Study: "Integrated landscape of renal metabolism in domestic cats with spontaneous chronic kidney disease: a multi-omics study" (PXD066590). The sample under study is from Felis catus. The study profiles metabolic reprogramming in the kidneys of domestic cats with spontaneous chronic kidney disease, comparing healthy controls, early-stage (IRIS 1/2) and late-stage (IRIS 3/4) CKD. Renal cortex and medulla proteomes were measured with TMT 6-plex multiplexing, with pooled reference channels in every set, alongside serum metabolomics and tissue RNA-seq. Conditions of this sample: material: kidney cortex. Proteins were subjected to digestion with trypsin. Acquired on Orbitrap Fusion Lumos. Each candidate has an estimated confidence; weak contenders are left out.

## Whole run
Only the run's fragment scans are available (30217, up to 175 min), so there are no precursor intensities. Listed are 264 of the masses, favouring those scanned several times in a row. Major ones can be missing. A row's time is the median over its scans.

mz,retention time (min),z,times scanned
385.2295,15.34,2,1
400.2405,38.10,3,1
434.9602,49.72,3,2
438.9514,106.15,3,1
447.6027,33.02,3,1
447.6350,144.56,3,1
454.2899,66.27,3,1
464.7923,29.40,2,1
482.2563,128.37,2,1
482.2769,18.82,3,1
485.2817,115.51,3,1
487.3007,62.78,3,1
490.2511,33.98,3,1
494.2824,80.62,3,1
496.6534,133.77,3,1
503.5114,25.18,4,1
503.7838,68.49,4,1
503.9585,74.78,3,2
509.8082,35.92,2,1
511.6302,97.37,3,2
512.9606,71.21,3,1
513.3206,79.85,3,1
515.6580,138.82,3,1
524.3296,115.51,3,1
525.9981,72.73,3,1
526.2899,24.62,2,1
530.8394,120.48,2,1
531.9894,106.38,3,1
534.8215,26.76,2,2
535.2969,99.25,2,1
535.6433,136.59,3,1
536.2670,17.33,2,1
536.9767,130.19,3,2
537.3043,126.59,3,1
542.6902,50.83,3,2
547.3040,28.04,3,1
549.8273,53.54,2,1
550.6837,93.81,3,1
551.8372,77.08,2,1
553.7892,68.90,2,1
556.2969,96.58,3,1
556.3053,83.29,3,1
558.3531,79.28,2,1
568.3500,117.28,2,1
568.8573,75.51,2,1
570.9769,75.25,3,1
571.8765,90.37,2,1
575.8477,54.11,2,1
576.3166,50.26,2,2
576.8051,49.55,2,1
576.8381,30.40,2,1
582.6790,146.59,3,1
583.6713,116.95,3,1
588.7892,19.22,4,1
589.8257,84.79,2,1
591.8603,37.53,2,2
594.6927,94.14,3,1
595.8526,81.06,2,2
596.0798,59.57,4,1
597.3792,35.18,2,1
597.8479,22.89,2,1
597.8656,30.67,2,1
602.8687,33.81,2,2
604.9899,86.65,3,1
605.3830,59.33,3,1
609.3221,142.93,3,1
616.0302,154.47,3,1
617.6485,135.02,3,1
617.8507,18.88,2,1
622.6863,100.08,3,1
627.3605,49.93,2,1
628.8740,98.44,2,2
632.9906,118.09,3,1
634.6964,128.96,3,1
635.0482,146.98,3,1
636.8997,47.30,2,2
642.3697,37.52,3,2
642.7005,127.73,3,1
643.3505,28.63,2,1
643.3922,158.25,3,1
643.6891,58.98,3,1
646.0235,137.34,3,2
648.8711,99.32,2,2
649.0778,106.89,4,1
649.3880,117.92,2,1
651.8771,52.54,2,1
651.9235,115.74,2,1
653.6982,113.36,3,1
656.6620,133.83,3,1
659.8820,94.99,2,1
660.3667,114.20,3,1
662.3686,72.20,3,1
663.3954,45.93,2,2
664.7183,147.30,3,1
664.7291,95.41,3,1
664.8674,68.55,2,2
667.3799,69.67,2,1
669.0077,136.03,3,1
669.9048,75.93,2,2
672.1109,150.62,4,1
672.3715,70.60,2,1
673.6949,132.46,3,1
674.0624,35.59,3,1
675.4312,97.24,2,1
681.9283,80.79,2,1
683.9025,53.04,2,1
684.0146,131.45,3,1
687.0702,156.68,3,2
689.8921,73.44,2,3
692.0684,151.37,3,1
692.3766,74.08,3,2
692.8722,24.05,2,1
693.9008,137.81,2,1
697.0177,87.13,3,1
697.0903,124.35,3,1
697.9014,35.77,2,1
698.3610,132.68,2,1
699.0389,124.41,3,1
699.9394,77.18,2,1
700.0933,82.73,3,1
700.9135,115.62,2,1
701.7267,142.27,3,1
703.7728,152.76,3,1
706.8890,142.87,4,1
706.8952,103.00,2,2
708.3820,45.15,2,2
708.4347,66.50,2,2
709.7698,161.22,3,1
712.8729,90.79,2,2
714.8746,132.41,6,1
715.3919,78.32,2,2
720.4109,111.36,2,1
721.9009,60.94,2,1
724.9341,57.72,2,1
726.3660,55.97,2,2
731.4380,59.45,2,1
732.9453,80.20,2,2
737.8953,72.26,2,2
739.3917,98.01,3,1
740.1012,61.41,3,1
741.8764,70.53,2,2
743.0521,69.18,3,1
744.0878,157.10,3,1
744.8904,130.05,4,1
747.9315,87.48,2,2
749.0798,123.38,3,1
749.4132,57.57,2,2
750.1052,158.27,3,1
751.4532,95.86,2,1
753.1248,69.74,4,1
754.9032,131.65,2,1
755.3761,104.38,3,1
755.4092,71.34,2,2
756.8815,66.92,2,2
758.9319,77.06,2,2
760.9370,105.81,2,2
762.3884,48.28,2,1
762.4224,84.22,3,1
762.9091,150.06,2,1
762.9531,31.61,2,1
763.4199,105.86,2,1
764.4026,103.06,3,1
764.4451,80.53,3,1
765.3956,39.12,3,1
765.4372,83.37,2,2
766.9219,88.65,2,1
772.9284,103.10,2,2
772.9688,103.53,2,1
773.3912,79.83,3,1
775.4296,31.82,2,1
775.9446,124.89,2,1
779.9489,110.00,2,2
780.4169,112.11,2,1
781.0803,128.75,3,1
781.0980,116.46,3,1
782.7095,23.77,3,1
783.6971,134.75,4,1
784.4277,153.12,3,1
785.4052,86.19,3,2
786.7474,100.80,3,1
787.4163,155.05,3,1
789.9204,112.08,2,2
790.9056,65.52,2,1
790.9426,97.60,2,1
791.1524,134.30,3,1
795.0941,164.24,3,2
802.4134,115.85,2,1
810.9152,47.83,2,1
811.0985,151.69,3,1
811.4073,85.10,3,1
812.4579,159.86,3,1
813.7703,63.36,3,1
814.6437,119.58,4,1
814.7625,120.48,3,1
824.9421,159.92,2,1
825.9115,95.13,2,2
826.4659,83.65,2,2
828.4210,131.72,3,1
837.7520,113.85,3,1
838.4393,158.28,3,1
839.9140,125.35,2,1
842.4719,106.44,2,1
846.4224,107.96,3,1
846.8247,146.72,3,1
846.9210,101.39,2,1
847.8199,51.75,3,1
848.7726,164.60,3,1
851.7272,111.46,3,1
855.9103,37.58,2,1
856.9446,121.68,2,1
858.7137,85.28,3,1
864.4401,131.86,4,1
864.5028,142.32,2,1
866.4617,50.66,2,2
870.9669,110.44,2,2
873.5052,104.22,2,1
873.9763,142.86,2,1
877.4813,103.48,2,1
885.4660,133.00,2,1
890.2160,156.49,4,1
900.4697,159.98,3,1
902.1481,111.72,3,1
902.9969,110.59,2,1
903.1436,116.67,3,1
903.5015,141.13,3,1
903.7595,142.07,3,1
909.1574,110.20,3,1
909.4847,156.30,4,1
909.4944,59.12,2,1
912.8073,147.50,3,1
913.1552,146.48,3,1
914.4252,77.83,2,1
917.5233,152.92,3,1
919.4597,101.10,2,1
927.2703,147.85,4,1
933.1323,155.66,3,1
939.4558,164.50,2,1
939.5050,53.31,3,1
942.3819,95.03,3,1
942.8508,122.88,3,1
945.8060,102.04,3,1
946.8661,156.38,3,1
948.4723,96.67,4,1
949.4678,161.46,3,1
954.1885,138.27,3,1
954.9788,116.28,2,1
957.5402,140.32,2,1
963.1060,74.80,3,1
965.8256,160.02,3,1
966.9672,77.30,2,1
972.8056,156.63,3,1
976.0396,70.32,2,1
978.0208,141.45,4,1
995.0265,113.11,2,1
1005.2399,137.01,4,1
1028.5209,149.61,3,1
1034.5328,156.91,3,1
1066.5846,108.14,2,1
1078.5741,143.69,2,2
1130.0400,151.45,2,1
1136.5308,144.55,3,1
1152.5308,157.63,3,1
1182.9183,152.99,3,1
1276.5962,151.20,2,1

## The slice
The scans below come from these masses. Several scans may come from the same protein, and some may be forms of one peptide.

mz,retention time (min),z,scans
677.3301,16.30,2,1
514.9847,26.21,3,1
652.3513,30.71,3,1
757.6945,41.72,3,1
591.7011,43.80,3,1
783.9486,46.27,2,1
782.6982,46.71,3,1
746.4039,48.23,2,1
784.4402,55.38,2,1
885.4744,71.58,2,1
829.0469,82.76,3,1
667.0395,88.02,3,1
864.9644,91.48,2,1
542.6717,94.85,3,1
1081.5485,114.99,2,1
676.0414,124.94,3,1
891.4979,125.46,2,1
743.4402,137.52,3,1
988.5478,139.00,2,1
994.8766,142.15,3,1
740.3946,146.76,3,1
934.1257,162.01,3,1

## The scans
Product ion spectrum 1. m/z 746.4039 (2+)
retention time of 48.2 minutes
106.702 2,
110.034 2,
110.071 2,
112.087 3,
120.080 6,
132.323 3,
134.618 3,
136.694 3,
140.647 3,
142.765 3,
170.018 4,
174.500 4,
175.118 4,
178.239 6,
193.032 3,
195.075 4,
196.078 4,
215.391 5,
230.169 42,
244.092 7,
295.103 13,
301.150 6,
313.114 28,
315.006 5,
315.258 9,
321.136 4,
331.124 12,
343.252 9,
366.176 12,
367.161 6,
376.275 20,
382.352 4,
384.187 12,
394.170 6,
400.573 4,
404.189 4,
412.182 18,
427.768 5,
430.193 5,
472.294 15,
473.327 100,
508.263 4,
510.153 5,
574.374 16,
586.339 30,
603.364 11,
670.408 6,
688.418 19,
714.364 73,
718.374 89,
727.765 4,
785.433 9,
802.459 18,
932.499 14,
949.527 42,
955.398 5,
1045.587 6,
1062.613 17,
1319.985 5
Candidate: ENSVIFNNTPK(tmt)
Est. probability: 0.99
From: Dimethylaniline monooxygenase [N-oxide-forming] (FMO1, A0ABI7WAA9)
Assignments: {"imm. F": 120.080, "cleaved tag": 230.169, "b2": 244.092, "internal-NSV": 301.150, "b3-H2O": 313.114, "b3": 331.124, "y1": 376.275, "b4-H2O": 412.182, "b4": 430.193, "y2": 473.327, "y3": 574.374, "y4-H2O": 670.408, "y4": 688.418, "y5-NH3": 785.433, "y5": 802.459, "y6-NH3": 932.499, "y6": 949.527, "y7-NH3": 1045.587, "y7": 1062.613}

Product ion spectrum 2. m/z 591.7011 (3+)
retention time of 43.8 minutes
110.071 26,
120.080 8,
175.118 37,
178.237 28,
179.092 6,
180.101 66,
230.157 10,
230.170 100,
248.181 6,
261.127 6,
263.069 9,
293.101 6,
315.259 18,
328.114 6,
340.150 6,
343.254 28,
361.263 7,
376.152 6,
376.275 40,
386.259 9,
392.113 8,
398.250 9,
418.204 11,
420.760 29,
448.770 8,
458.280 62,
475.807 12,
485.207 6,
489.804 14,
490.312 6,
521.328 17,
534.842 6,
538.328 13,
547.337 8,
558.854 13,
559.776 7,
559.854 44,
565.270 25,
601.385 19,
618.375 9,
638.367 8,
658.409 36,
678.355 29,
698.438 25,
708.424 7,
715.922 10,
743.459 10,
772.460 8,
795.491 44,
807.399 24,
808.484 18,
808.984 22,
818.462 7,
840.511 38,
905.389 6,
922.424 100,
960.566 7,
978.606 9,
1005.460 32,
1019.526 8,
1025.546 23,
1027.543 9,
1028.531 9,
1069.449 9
Candidate: (tmt)-LN(deam)YK(tmt)PPPQK(tmt)
Est. probability: 0.99
From: Rho GDP dissociation inhibitor beta (ARHGDIB, A0ABI7ZW65)
Assignments: {"cleaved tag": 230.170, "a1": 315.259, "b1": 343.254, "y1": 376.275, "y5++": 398.250, "b2": 458.280, "b4++": 489.804, "b5++": 538.328, "y3": 601.385, "internal-YK(tmt)P": 618.375, "y7++": 658.409, "y4": 698.438, "y8++": 715.922, "y5": 795.491, "b4": 978.606}

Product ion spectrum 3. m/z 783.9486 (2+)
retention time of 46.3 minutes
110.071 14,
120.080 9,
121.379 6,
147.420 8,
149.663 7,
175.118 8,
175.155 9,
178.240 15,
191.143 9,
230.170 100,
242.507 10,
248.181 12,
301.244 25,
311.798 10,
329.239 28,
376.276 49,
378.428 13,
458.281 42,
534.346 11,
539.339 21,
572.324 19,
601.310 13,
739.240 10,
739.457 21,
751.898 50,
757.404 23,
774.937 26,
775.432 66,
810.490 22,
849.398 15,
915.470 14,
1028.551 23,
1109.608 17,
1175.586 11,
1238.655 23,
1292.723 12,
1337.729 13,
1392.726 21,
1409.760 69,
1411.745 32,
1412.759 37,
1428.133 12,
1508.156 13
Candidate: (tmt)-VENGQASLYK(tmt)
Est. probability: 0.99
From: Dimethylaniline monooxygenase [N-oxide-forming] (FMO1, A0ABI7WAA9)
Assignments: {"cleaved tag": 230.170, "a1": 301.244, "b1": 329.239, "y1": 376.276, "b2": 458.281, "y2": 539.339, "b3": 572.324, "y4": 739.457, "b5": 757.404, "precursor-H2O++": 774.937, "precursor-NH3++": 775.432, "y5": 810.490, "b7": 915.470, "b8": 1028.551, "y8": 1109.608, "y9": 1238.655}

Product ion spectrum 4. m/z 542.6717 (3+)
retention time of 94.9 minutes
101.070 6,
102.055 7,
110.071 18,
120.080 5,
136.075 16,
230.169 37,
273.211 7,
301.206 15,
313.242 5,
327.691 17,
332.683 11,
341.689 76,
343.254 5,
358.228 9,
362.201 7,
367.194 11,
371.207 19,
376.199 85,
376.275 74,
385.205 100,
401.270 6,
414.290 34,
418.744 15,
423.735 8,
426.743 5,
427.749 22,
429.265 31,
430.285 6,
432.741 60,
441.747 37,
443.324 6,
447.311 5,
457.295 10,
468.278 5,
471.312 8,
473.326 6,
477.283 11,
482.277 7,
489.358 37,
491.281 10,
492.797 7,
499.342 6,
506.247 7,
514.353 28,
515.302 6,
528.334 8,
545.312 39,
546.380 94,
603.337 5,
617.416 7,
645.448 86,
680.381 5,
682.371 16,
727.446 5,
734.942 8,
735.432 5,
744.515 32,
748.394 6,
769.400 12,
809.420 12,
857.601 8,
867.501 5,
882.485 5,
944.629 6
Candidate: (tmt)-SIN(deam)HSLVVGLK(tmt)
Est. probability: 0.98
From: Protein-glutamine gamma-glutamyltransferase 2 (TGM2, A0ABI7XZM1)
Assignments: {"imm. H": 110.071, "cleaved tag": 230.169, "b4-H2O++": 332.683, "b4++": 341.689, "b5-H2O++": 376.199, "y1": 376.275, "b5++": 385.205, "b2": 430.285, "b6-H2O++": 432.741, "b6++": 441.747, "b7-H2O++": 482.277, "y2": 489.358, "b7++": 491.281, "b3": 545.312, "y3": 546.380, "y4": 645.448, "b4": 682.371, "y5": 744.515, "b5": 769.400, "y6": 857.601, "b6": 882.485, "y7": 944.629}

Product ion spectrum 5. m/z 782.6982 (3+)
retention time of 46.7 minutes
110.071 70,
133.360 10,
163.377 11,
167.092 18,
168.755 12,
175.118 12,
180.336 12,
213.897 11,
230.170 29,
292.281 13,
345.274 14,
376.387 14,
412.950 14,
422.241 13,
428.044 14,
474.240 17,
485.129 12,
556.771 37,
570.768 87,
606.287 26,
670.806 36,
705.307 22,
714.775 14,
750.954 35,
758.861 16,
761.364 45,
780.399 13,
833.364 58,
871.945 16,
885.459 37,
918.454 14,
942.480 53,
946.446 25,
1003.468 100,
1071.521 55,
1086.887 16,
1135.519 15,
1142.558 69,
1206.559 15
Candidate: (tmt)-EDAC(cam)QLGHAEGPC(cam)LGM(ox)VTR
Est. probability: 0.99
From: Protein AMBP (AMBP, E1CJT2)
Assignments: {"imm. H": 110.071, "y1": 175.118, "cleaved tag": 230.170, "b2": 474.240, "b8++": 570.768, "b9++": 606.287, "b10++": 670.806, "b4": 705.307, "precursor-CH4SO+++": 761.364, "b5": 833.364, "y8-CH4SO": 885.459, "a6": 918.454, "y9-CH4SO": 942.480, "b6": 946.446, "b7": 1003.468, "y10-CH4SO": 1071.521, "y10": 1135.519, "y11-CH4SO": 1142.558, "y11": 1206.559}

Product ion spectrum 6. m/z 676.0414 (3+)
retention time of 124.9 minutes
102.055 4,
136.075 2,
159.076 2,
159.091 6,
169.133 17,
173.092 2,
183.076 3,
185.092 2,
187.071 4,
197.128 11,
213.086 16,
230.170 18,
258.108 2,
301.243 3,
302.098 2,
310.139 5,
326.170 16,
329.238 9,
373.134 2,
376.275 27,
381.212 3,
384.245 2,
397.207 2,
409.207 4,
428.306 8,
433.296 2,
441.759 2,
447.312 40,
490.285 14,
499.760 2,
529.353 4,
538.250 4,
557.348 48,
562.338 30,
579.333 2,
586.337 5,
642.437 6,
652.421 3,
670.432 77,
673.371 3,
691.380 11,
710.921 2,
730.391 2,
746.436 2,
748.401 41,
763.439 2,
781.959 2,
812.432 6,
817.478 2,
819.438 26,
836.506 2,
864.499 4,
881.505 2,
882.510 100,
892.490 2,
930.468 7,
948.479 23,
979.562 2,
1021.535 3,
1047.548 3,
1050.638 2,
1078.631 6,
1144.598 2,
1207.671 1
Candidate: (tmt)-VVEIPDPVEAGEDAK(tmt)
Est. probability: 0.99
From: Protein-glutamine gamma-glutamyltransferase 2 (TGM2, A0ABI7XZM1)
Assignments: {"imm. E": 102.055, "internal-GE-CO": 159.076, "internal-PV-CO": 169.133, "internal-PD-CO": 185.092, "internal-GE": 187.071, "internal-PV": 197.128, "internal-PD": 213.086, "cleaved tag": 230.170, "internal-EAG": 258.108, "a1": 301.243, "internal-GED": 302.098, "internal-PDP": 310.139, "internal-IPD": 326.170, "b1": 329.238, "internal-AGED": 373.134, "y1": 376.275, "internal-PVEA": 397.207, "internal-PDPV": 409.207, "b2": 428.306, "y2": 447.312, "a3": 529.353, "internal-PDPVE": 538.250, "b3": 557.348, "y3": 562.338, "a4": 642.437, "b4-H2O": 652.421, "b4": 670.432, "y4-H2O": 673.371, "y4": 691.380, "y5-H2O": 730.391, "y5": 748.401, "y6": 819.438, "b6-H2O": 864.499, "b6": 882.510, "y7-H2O": 930.468, "y7": 948.479, "b7": 979.562, "y8": 1047.548, "a8": 1050.638, "b8": 1078.631, "y9": 1144.598, "b9": 1207.671}

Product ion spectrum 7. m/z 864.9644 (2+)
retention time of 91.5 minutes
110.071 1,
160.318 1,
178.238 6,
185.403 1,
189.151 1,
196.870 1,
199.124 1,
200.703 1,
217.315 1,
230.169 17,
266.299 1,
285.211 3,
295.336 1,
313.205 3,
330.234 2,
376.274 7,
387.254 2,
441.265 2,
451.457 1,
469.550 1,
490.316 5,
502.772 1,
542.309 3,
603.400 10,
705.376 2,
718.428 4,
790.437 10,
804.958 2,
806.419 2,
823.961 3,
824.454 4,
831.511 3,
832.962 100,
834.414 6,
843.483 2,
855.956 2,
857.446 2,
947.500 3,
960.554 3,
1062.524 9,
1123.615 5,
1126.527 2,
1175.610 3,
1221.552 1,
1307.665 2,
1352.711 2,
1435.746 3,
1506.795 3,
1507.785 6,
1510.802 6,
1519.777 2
Candidate: (tmt)-M(ox)QTYEIDLNK(tmt)
Est. probability: 0.99
From: Succinate dehydrogenase [ubiquinone] iron-sulfur subunit, mitochondrial (SDHB, A0ABI7ZAK4)
Assignments: {"cleaved tag": 230.169, "y1": 376.274, "b2-CH4SO": 441.265, "y2": 490.316, "b3-CH4SO": 542.309, "y3": 603.400, "b4-CH4SO": 705.376, "y4": 718.428, "y5": 831.511, "precursor-CH4SO++": 832.962, "b5-CH4SO": 834.414, "precursor-H2O++": 855.956, "b6-CH4SO": 947.500, "y6": 960.554, "b7-CH4SO": 1062.524, "y7": 1123.615, "b7": 1126.527, "b8-CH4SO": 1175.610, "y9": 1352.711}

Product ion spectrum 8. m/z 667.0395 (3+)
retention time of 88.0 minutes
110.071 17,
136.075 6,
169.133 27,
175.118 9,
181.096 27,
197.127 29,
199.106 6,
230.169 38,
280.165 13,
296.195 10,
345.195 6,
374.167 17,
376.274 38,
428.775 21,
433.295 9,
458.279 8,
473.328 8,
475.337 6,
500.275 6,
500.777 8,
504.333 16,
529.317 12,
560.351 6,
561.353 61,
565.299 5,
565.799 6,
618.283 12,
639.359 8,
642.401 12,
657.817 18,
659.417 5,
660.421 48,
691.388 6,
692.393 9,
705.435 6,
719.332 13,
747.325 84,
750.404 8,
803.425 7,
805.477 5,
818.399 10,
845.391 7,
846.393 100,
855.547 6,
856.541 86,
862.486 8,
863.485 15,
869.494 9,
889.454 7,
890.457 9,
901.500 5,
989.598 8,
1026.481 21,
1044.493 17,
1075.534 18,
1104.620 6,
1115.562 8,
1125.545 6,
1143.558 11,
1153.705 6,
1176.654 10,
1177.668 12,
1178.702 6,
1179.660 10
Candidate: (tmt)-C(cam)NNEVPTVPVVGQK(tmt)
Est. probability: 0.99
From: Pregnancy zone protein-like (PZP, A0ABI7YCX2)
Assignments: {"internal-VP-CO": 169.133, "internal-PT-H2O": 181.096, "internal-VP": 197.127, "internal-PT": 199.106, "cleaved tag": 230.169, "internal-VPV": 296.195, "y1": 376.274, "y6++": 428.775, "y2": 504.333, "y3": 561.353, "b3": 618.283, "y4": 660.421, "a4": 719.332, "b4": 747.325, "a5": 818.399, "b5": 846.393, "y6": 856.541, "b7-H2O": 1026.481, "b7": 1044.493, "a8": 1115.562, "b8-H2O": 1125.545, "b8": 1143.558, "y9": 1153.705}

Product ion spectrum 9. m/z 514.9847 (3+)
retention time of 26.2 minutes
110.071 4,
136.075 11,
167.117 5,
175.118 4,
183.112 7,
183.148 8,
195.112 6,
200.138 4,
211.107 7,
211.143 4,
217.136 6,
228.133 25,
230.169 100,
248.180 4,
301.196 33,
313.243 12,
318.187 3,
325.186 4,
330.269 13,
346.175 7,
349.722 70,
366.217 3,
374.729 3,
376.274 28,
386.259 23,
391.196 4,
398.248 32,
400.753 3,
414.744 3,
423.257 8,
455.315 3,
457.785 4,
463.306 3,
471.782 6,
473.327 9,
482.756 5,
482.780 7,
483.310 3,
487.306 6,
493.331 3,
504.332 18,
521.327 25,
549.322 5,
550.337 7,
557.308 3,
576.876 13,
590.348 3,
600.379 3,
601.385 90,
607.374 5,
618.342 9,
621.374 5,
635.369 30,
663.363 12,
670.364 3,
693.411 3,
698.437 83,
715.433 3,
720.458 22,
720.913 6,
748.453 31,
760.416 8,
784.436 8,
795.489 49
Compared with scan 2, the neutral mass is about 230.15 Da lighter. The peaks in common include that scan's y1, y3, y4, y5 and y5++. Shifted by that mass, divided by the ion's charge: scan 2's b2 to 228.133, b4 to 748.453, b4++ to 374.729, b5++ to 423.257.
Candidate: LNYK(tmt)PPPQK(tmt)
Est. probability: 0.99
From: Rho GDP dissociation inhibitor beta (ARHGDIB, A0ABI7ZW65)
Assignments: {"imm. Y": 136.075, "internal-PP-CO": 167.117, "internal-PP": 195.112, "a2": 200.138, "b2-NH3": 211.107, "b2": 228.133, "cleaved tag": 230.169, "y3++": 301.196, "y4++": 349.722, "b4-NH3++": 366.217, "b4++": 374.729, "y1": 376.274, "b3": 391.196, "y5++": 398.248, "b5-NH3++": 414.744, "b5++": 423.257, "internal-K(tmt)P": 455.315, "b6++": 471.782, "y2-NH3": 487.306, "internal-YK(tmt)-CO": 493.331, "y2": 504.332, "internal-YK(tmt)": 521.327, "y6++": 576.876, "y3": 601.385, "internal-NYK(tmt)": 635.369, "y4": 698.437, "y8++": 715.433, "a4": 720.458, "b4": 748.453, "y5": 795.489}

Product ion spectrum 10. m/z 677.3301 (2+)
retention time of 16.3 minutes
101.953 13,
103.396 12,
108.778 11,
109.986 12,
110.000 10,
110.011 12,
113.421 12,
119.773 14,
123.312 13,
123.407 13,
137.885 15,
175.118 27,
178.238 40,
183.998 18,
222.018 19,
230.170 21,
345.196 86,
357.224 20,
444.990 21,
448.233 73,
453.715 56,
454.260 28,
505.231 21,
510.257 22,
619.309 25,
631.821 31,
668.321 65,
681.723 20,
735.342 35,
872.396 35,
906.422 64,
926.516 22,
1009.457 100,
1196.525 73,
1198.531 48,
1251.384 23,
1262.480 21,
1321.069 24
Candidate: (tmt)-DHHTADLC(cam)R
Est. probability: 0.99
From: Protein-glutamine gamma-glutamyltransferase 2 (TGM2, A0ABI7XZM1)
Assignments: {"y1": 175.118, "cleaved tag": 230.170, "b1": 345.196, "y3": 448.233, "b6++": 453.715, "a2": 454.260, "y8++": 505.231, "b7++": 510.257, "b3": 619.309, "precursor-H2O++": 668.321, "y6": 735.342, "y7": 872.396, "b6": 906.422, "y8": 1009.457}

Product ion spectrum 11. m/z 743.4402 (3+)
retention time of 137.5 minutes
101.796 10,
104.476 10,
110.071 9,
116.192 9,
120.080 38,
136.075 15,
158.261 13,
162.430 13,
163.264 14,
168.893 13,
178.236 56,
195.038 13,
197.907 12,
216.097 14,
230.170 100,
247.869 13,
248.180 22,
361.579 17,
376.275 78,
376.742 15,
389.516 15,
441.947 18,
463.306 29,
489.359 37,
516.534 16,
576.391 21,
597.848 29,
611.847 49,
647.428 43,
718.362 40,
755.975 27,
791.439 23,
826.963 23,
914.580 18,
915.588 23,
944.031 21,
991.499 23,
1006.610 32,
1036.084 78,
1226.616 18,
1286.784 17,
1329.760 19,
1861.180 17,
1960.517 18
Candidate: (tmt)-LEMDK(tmt)FPYVALSK(tmt)
Est. probability: 0.95
From: Alkaline phosphatase, tissue-nonspecific isozyme (ALPL, Q29486)
Assignments: {"imm. F": 120.080, "imm. Y": 136.075, "cleaved tag": 230.170, "y1": 376.275, "y2": 463.306, "y3": 576.391, "b6++": 611.847, "y4": 647.428, "b4": 718.362, "y9++": 755.975, "b9++": 791.439, "b10++": 826.963, "y7": 1006.610}

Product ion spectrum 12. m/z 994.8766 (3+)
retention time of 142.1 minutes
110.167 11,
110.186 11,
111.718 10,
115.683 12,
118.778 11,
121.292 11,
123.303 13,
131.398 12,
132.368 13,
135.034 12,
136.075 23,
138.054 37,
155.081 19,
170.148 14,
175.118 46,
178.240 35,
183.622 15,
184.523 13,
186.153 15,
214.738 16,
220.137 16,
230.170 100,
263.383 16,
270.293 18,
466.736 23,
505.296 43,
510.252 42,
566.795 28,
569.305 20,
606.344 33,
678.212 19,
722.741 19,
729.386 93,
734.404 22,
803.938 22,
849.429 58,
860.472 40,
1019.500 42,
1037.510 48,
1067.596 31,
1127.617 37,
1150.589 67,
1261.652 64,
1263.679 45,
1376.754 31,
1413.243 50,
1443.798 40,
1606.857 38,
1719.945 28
Candidate: (tmt)-AGFTQDTSLILYEEVK(tmt)PNLTER
Est. probability: 0.99
From: Ubiquitin carboxyl-terminal hydrolase 7 (USP7, A0ABI7WNU8)
Assignments: {"imm. Y": 136.075, "y1": 175.118, "cleaved tag": 230.170, "b3": 505.296, "b4": 606.344, "y6": 729.386, "b5": 734.404, "y11++": 803.938, "b6": 849.429, "y12++": 860.472, "b8-H2O": 1019.500, "b8": 1037.510, "y16++": 1067.596, "b16++": 1127.617, "b9": 1150.589, "b10": 1263.679, "b11": 1376.754, "y10": 1443.798, "y11": 1606.857, "y12": 1719.945}

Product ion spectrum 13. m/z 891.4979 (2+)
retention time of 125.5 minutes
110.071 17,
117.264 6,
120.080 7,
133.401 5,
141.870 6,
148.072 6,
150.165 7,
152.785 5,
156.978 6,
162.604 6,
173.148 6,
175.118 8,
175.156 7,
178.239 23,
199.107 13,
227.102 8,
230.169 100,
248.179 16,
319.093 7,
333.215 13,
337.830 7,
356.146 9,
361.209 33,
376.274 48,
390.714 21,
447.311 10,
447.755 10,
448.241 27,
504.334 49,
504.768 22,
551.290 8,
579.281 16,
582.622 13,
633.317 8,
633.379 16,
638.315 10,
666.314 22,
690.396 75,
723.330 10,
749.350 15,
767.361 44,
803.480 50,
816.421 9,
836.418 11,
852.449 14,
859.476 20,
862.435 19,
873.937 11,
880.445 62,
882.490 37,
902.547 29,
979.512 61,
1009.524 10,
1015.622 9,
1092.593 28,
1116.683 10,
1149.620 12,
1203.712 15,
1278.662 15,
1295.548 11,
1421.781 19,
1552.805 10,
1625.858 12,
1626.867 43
Candidate: (tmt)-MSMSTLVLGEGAK(tmt)
Est. probability: 0.99
From: Protein AMBP (AMBP, E1CJT2)
Assignments: {"cleaved tag": 230.169, "a1": 333.215, "b1": 361.209, "y1": 376.274, "y2": 447.311, "b2": 448.241, "y3": 504.334, "a3": 551.290, "b3": 579.281, "y4": 633.379, "a4": 638.315, "b4": 666.314, "y5": 690.396, "b5-H2O": 749.350, "b5": 767.361, "y6": 803.480, "a6": 852.449, "b6-H2O": 862.435, "b6": 880.445, "precursor-H2O++": 882.490, "y7": 902.547, "b7": 979.512, "y8": 1015.622, "b8": 1092.593, "y9": 1116.683, "b9": 1149.620, "y10": 1203.712, "b10": 1278.662, "y12": 1421.781}

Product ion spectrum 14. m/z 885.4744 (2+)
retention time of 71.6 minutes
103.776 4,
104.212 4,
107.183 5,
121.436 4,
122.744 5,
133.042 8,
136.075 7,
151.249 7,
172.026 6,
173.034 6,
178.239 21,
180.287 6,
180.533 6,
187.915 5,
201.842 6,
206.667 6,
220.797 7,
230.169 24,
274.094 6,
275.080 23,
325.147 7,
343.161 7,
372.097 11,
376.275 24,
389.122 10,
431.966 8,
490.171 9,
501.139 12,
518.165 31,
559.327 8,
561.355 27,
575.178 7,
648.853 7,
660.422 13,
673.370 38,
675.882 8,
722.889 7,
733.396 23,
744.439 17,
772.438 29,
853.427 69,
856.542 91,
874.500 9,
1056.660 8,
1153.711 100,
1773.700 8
Compared with scan 8, this peptide measures about 229.16 Da lighter. The peaks in common include that scan's y1, y3, y4, y6 and y9. Moved by the same mass: scan 8's b3 to 389.122, b4 to 518.165.
Candidate: C(cam)NNEVPTVPVVGQK(tmt)
Est. probability: 0.99
From: Pregnancy zone protein-like (PZP, A0ABI7YCX2)
Assignments: {"a1": 133.042, "cleaved tag": 230.169, "b2": 275.080, "internal-NEV-H2O": 325.147, "internal-NEV": 343.161, "b3-NH3": 372.097, "y1": 376.275, "b3": 389.122, "a4": 490.171, "b4-NH3": 501.139, "b4": 518.165, "y3": 561.355, "y4": 660.422, "y6": 856.542, "y8": 1056.660, "y9": 1153.711}

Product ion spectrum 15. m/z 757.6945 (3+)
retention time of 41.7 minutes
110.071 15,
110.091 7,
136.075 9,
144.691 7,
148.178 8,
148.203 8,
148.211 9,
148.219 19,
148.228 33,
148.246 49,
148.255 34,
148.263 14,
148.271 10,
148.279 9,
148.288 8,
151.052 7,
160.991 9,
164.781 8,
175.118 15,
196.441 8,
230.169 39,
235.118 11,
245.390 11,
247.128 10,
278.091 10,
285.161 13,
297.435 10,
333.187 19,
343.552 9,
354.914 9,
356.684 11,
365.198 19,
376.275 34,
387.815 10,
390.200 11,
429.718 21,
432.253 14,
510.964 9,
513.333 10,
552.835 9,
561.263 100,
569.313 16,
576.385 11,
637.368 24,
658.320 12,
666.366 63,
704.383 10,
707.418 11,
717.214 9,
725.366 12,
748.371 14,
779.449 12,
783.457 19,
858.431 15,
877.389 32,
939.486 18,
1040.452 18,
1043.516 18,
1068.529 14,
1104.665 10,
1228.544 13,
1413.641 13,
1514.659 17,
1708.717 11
Candidate: (tmt)-GC(cam)NPVTGQC(cam)EC(cam)LPHVTGR
Est. probability: 0.98
From: Laminin subunit gamma 1 (LAMC1, A0ABI7WDT1)
Assignments: {"imm. H": 110.071, "y1": 175.118, "cleaved tag": 230.169, "y5++": 285.161, "y3": 333.187, "y4": 432.253, "b3": 561.263, "y5": 569.313, "b4": 658.320, "y6": 666.366, "y7": 779.449, "b6": 858.431, "y8": 939.486, "b17-NH3++": 1040.452, "b8": 1043.516, "y9": 1068.529, "y10": 1228.544, "y12": 1413.641, "y13": 1514.659}

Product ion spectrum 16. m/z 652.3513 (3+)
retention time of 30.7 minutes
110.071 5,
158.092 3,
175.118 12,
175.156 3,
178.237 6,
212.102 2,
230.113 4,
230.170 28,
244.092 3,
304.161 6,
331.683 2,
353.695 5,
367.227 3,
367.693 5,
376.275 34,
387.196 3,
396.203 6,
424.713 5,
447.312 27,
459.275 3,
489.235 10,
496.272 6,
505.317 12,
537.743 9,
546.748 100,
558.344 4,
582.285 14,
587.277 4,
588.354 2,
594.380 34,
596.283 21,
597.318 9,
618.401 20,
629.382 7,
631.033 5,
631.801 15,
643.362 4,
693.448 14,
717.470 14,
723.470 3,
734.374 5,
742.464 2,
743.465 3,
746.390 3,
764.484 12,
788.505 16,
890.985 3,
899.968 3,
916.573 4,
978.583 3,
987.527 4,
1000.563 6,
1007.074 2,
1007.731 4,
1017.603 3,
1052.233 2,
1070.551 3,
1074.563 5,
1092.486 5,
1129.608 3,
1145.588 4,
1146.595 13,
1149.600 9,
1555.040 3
Candidate: (tmt)-HETHGGEDVAVFAK(tmt)
Est. probability: 0.99
From: Alkaline phosphatase, tissue-nonspecific isozyme (ALPL, Q29486)
Assignments: {"imm. H": 110.071, "cleaved tag": 230.170, "internal-GGE": 244.092, "b1": 367.227, "b4++": 367.693, "y1": 376.275, "b5-H2O++": 387.196, "b5++": 396.203, "b6++": 424.713, "y2": 447.312, "b7++": 489.235, "b2": 496.272, "b8-H2O++": 537.743, "b8++": 546.748, "b9-H2O++": 587.277, "y3": 594.380, "b9++": 596.283, "b3": 597.318, "b10++": 631.801, "y4": 693.448, "b4": 734.374, "y5": 764.484, "y7": 978.583, "b8": 1092.486}

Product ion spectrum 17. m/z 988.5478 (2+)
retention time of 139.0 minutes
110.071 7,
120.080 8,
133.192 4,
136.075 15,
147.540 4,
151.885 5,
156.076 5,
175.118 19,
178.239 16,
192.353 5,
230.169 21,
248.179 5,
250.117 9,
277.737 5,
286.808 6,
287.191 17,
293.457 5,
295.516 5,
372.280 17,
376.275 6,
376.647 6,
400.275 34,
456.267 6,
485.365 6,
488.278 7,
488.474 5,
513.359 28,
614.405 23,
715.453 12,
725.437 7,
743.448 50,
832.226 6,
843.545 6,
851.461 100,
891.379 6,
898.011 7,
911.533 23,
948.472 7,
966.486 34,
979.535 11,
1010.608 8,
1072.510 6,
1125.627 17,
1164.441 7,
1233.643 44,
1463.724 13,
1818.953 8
Candidate: (tmt)-GLLTEPAVN(deam)SYLLAER
Est. probability: 0.99
From: Protein-glutamine gamma-glutamyltransferase 2 (TGM2, A0ABI7XZM1)
Assignments: {"imm. Y": 136.075, "y1": 175.118, "cleaved tag": 230.169, "b1": 287.191, "a2": 372.280, "b2": 400.275, "a3": 485.365, "y4": 488.278, "b3": 513.359, "b4": 614.405, "a5": 715.453, "b5-H2O": 725.437, "b5": 743.448, "y7": 851.461, "b7": 911.533, "y8-H2O": 948.472, "y8": 966.486, "precursor-H2O++": 979.535, "b8": 1010.608, "b9": 1125.627, "y11": 1233.643, "y13": 1463.724}

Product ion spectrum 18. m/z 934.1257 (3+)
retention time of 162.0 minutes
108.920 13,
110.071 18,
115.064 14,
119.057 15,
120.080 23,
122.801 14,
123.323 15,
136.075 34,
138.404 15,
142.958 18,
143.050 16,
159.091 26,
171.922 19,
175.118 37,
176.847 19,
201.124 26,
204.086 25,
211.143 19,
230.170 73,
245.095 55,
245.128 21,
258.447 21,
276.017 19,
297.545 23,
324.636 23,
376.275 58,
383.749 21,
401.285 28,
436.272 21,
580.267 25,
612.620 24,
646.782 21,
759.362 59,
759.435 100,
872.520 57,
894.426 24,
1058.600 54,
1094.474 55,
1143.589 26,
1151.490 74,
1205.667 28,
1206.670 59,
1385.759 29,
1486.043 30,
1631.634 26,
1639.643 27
Candidate: (tmt)-WDNNYGDGISPM(ox)FWIGSVDILR
Est. probability: 0.90
From: Protein-glutamine gamma-glutamyltransferase 2 (TGM2, A0ABI7XZM1)
Assignments: {"imm. F": 120.080, "imm. Y": 136.075, "imm. W": 159.091, "y1": 175.118, "cleaved tag": 230.170, "y3": 401.285, "b4": 759.362, "y7": 759.435, "y8": 872.520, "y9": 1058.600, "b7": 1094.474, "b8": 1151.490, "y10": 1205.667, "y12-CH4SO": 1385.759}

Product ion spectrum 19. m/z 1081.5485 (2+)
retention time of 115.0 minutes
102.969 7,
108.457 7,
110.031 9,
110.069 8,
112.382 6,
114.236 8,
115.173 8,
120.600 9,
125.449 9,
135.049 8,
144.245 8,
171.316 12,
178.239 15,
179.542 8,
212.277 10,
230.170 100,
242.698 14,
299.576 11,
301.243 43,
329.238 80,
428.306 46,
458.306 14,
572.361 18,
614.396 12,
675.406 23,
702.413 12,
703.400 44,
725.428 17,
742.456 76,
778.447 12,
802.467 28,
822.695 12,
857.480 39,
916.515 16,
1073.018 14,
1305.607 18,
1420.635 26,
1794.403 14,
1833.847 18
Candidate: (tmt)-VVSGMVNC(cam)NDDQGVLLGR
Est. probability: 0.99
From: Protein-glutamine gamma-glutamyltransferase 2 (TGM2, A0ABI7XZM1)
Assignments: {"cleaved tag": 230.170, "a1": 301.243, "b1": 329.238, "b2": 428.306, "y4": 458.306, "b4": 572.361, "y6": 614.396, "a5": 675.406, "b5": 703.400, "y7-NH3": 725.428, "y7": 742.456, "b6": 802.467, "y8": 857.480, "b7": 916.515, "b10": 1305.607, "b11": 1420.635, "y17": 1833.847}

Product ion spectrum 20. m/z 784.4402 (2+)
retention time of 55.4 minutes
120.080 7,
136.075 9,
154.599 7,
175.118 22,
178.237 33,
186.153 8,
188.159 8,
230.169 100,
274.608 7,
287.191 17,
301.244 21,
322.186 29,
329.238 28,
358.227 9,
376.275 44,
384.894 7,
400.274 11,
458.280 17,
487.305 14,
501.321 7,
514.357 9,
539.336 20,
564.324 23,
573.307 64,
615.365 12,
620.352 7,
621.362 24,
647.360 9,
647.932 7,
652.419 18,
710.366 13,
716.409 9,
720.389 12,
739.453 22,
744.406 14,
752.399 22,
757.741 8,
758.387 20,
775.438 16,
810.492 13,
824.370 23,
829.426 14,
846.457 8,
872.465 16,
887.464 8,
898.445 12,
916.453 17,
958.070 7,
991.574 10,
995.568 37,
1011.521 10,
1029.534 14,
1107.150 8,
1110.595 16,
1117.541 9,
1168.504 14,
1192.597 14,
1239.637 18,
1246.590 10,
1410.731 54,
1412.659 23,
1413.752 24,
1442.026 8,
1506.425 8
Against scan 3, the neutral mass is about 0.98 Da heavier. Shared peaks include that scan's b1, b2, y1, y2, y4 and y5. Moved by the same mass: that scan's b3 to 573.307, b5 to 758.387, b7 to 916.453, b8 to 1029.534, y8 to 1110.595.
Candidate: (tmt)-VEN(deam)GQASLYK(tmt)
Est. probability: 0.99
From: Dimethylaniline monooxygenase [N-oxide-forming] (FMO1, A0ABI7WAA9)
Assignments: {"imm. Y": 136.075, "cleaved tag": 230.169, "a1": 301.244, "b1": 329.238, "y1": 376.275, "b2": 458.280, "y2": 539.336, "b3": 573.307, "y3": 652.419, "y4": 739.453, "b5": 758.387, "precursor-H2O++": 775.438, "y5": 810.492, "b6": 829.426, "b7-H2O": 898.445, "b7": 916.453, "y7": 995.568, "b8-H2O": 1011.521, "b8": 1029.534, "y8": 1110.595, "b9": 1192.597, "y9": 1239.637}

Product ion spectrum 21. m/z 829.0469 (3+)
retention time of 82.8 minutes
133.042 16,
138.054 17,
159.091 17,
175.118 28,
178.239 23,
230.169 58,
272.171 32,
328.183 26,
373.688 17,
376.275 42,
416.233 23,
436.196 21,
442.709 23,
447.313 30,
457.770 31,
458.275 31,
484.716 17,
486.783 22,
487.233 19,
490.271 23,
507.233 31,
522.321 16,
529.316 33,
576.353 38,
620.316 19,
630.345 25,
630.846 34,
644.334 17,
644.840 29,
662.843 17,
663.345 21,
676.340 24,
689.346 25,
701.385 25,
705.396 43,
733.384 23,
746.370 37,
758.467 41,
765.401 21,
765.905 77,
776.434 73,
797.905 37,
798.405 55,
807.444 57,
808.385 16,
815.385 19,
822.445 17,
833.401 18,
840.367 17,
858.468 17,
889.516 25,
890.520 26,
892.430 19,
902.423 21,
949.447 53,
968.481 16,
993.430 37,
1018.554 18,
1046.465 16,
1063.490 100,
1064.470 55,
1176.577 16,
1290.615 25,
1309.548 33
Candidate: (tmt)-EGIC(cam)GSC(cam)AMNINGGNTLAC(cam)TR
Est. probability: 0.99
From: Succinate dehydrogenase [ubiquinone] iron-sulfur subunit, mitochondrial (SDHB, A0ABI7ZAK4)
Assignments: {"imm. C(cam)": 133.042, "y1": 175.118, "cleaved tag": 230.169, "b2": 416.233, "y3": 436.196, "y4": 507.233, "b3": 529.316, "y5": 620.316, "b4": 689.346, "b5": 746.370, "b6-H2O": 815.385, "b6": 833.401, "y8": 892.430, "y9": 949.447, "b7": 993.430, "b8-H2O": 1046.465, "y10": 1063.490, "b8": 1064.470, "y11": 1176.577, "y12": 1290.615, "b10": 1309.548}
Probable second peptide in the scan: (tmt)-K(tmt)M(ox)EDGVGC(cam)LEIAEEAK(tmt) (3+, m/z 828.11): y1 376.275, y2 447.313, y3 576.353, y4 705.396, y5 776.434, y6 889.516, y7 1018.554

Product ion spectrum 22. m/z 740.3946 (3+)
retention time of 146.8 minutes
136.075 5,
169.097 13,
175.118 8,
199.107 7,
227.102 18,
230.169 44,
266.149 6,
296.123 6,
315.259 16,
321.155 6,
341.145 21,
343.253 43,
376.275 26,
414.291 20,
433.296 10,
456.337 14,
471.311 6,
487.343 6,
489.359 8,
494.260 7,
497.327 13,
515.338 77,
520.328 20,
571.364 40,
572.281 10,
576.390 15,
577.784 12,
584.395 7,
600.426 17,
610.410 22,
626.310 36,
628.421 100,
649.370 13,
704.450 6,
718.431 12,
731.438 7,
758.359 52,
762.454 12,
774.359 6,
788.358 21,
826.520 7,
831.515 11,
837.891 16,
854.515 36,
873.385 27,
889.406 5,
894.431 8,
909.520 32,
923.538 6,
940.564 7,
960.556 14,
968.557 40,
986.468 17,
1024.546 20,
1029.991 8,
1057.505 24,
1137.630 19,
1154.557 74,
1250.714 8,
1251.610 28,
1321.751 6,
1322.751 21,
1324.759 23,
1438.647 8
Candidate: (tmt)-LATLPENPPAIDWAYYR
Est. probability: 0.99
From: ATP synthase peripheral stalk subunit d, mitochondrial (ATP5PD, A0ABI8AL43)
Assignments: {"imm. Y": 136.075, "internal-PA": 169.097, "y1": 175.118, "internal-PE-CO": 199.107, "internal-PE": 227.102, "cleaved tag": 230.169, "internal-PPA": 266.149, "a1": 315.259, "y2-NH3": 321.155, "internal-PEN": 341.145, "b1": 343.253, "b2": 414.291, "a3": 487.343, "internal-PPAID": 494.260, "b3-H2O": 497.327, "b3": 515.338, "y4": 572.281, "y9++": 577.784, "a4": 600.426, "b4-H2O": 610.410, "y10++": 626.310, "b4": 628.421, "y5": 758.359, "a6": 826.520, "b6": 854.515, "y6": 873.385, "y15-H2O++": 894.431, "a7": 940.564, "b7": 968.557, "y7": 986.468, "y8": 1057.505, "y9": 1154.557, "y10": 1251.610}

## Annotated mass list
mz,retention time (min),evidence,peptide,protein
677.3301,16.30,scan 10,(tmt)-DHHTADLC(cam)R,TGM2
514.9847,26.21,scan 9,LNYK(tmt)PPPQK(tmt),ARHGDIB
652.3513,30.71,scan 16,(tmt)-HETHGGEDVAVFAK(tmt),ALPL
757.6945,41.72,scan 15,(tmt)-GC(cam)NPVTGQC(cam)EC(cam)LPHVTGR,LAMC1
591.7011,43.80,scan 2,(tmt)-LN(deam)YK(tmt)PPPQK(tmt),ARHGDIB
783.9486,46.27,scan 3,(tmt)-VENGQASLYK(tmt),FMO1
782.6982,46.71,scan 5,(tmt)-EDAC(cam)QLGHAEGPC(cam)LGM(ox)VTR,AMBP
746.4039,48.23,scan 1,ENSVIFNNTPK(tmt),FMO1
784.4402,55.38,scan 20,(tmt)-VEN(deam)GQASLYK(tmt),FMO1
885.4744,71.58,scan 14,C(cam)NNEVPTVPVVGQK(tmt),PZP
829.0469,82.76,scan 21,(tmt)-EGIC(cam)GSC(cam)AMNINGGNTLAC(cam)TR,SDHB
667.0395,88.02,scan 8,(tmt)-C(cam)NNEVPTVPVVGQK(tmt),PZP
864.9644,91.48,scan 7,(tmt)-M(ox)QTYEIDLNK(tmt),SDHB
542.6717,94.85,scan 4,(tmt)-SIN(deam)HSLVVGLK(tmt),TGM2
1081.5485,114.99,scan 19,(tmt)-VVSGMVNC(cam)NDDQGVLLGR,TGM2
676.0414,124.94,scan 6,(tmt)-VVEIPDPVEAGEDAK(tmt),TGM2
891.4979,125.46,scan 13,(tmt)-MSMSTLVLGEGAK(tmt),AMBP
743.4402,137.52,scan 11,(tmt)-LEMDK(tmt)FPYVALSK(tmt),ALPL
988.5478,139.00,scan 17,(tmt)-GLLTEPAVN(deam)SYLLAER,TGM2
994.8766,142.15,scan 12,(tmt)-AGFTQDTSLILYEEVK(tmt)PNLTER,USP7
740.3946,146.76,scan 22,(tmt)-LATLPENPPAIDWAYYR,ATP5PD
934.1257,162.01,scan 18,(tmt)-WDNNYGDGISPM(ox)FWIGSVDILR,TGM2

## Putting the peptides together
- Scans 1, 3 and 20: 2 peptides of Dimethylaniline monooxygenase [N-oxide-forming] (FMO1, A0ABI7WAA9). These scans cover residues 308-318 and 345-354 of its 532 residues.
- Scans 4, 6, 10, 17, 18 and 19: 6 peptides of Protein-glutamine gamma-glutamyltransferase 2 (TGM2, A0ABI7XZM1). These scans cover residues 123-131, 326-365, 518-528, 668-683 and 738-752 of its 790 residues.
- Scans 5 and 13: 2 peptides of Protein AMBP (AMBP, E1CJT2). These scans cover residues 63-75 and 228-246 of its 352 residues.
- Scans 7 and 21: 2 peptides of Succinate dehydrogenase [ubiquinone] iron-sulfur subunit, mitochondrial (SDHB, A0ABI7ZAK4). These scans cover residues 59-68 and 96-116 of its 296 residues.
- Scans 11 and 16: 2 peptides of Alkaline phosphatase, tissue-nonspecific isozyme (ALPL, Q29486). These scans cover residues 87-99 and 451-464 of its 524 residues.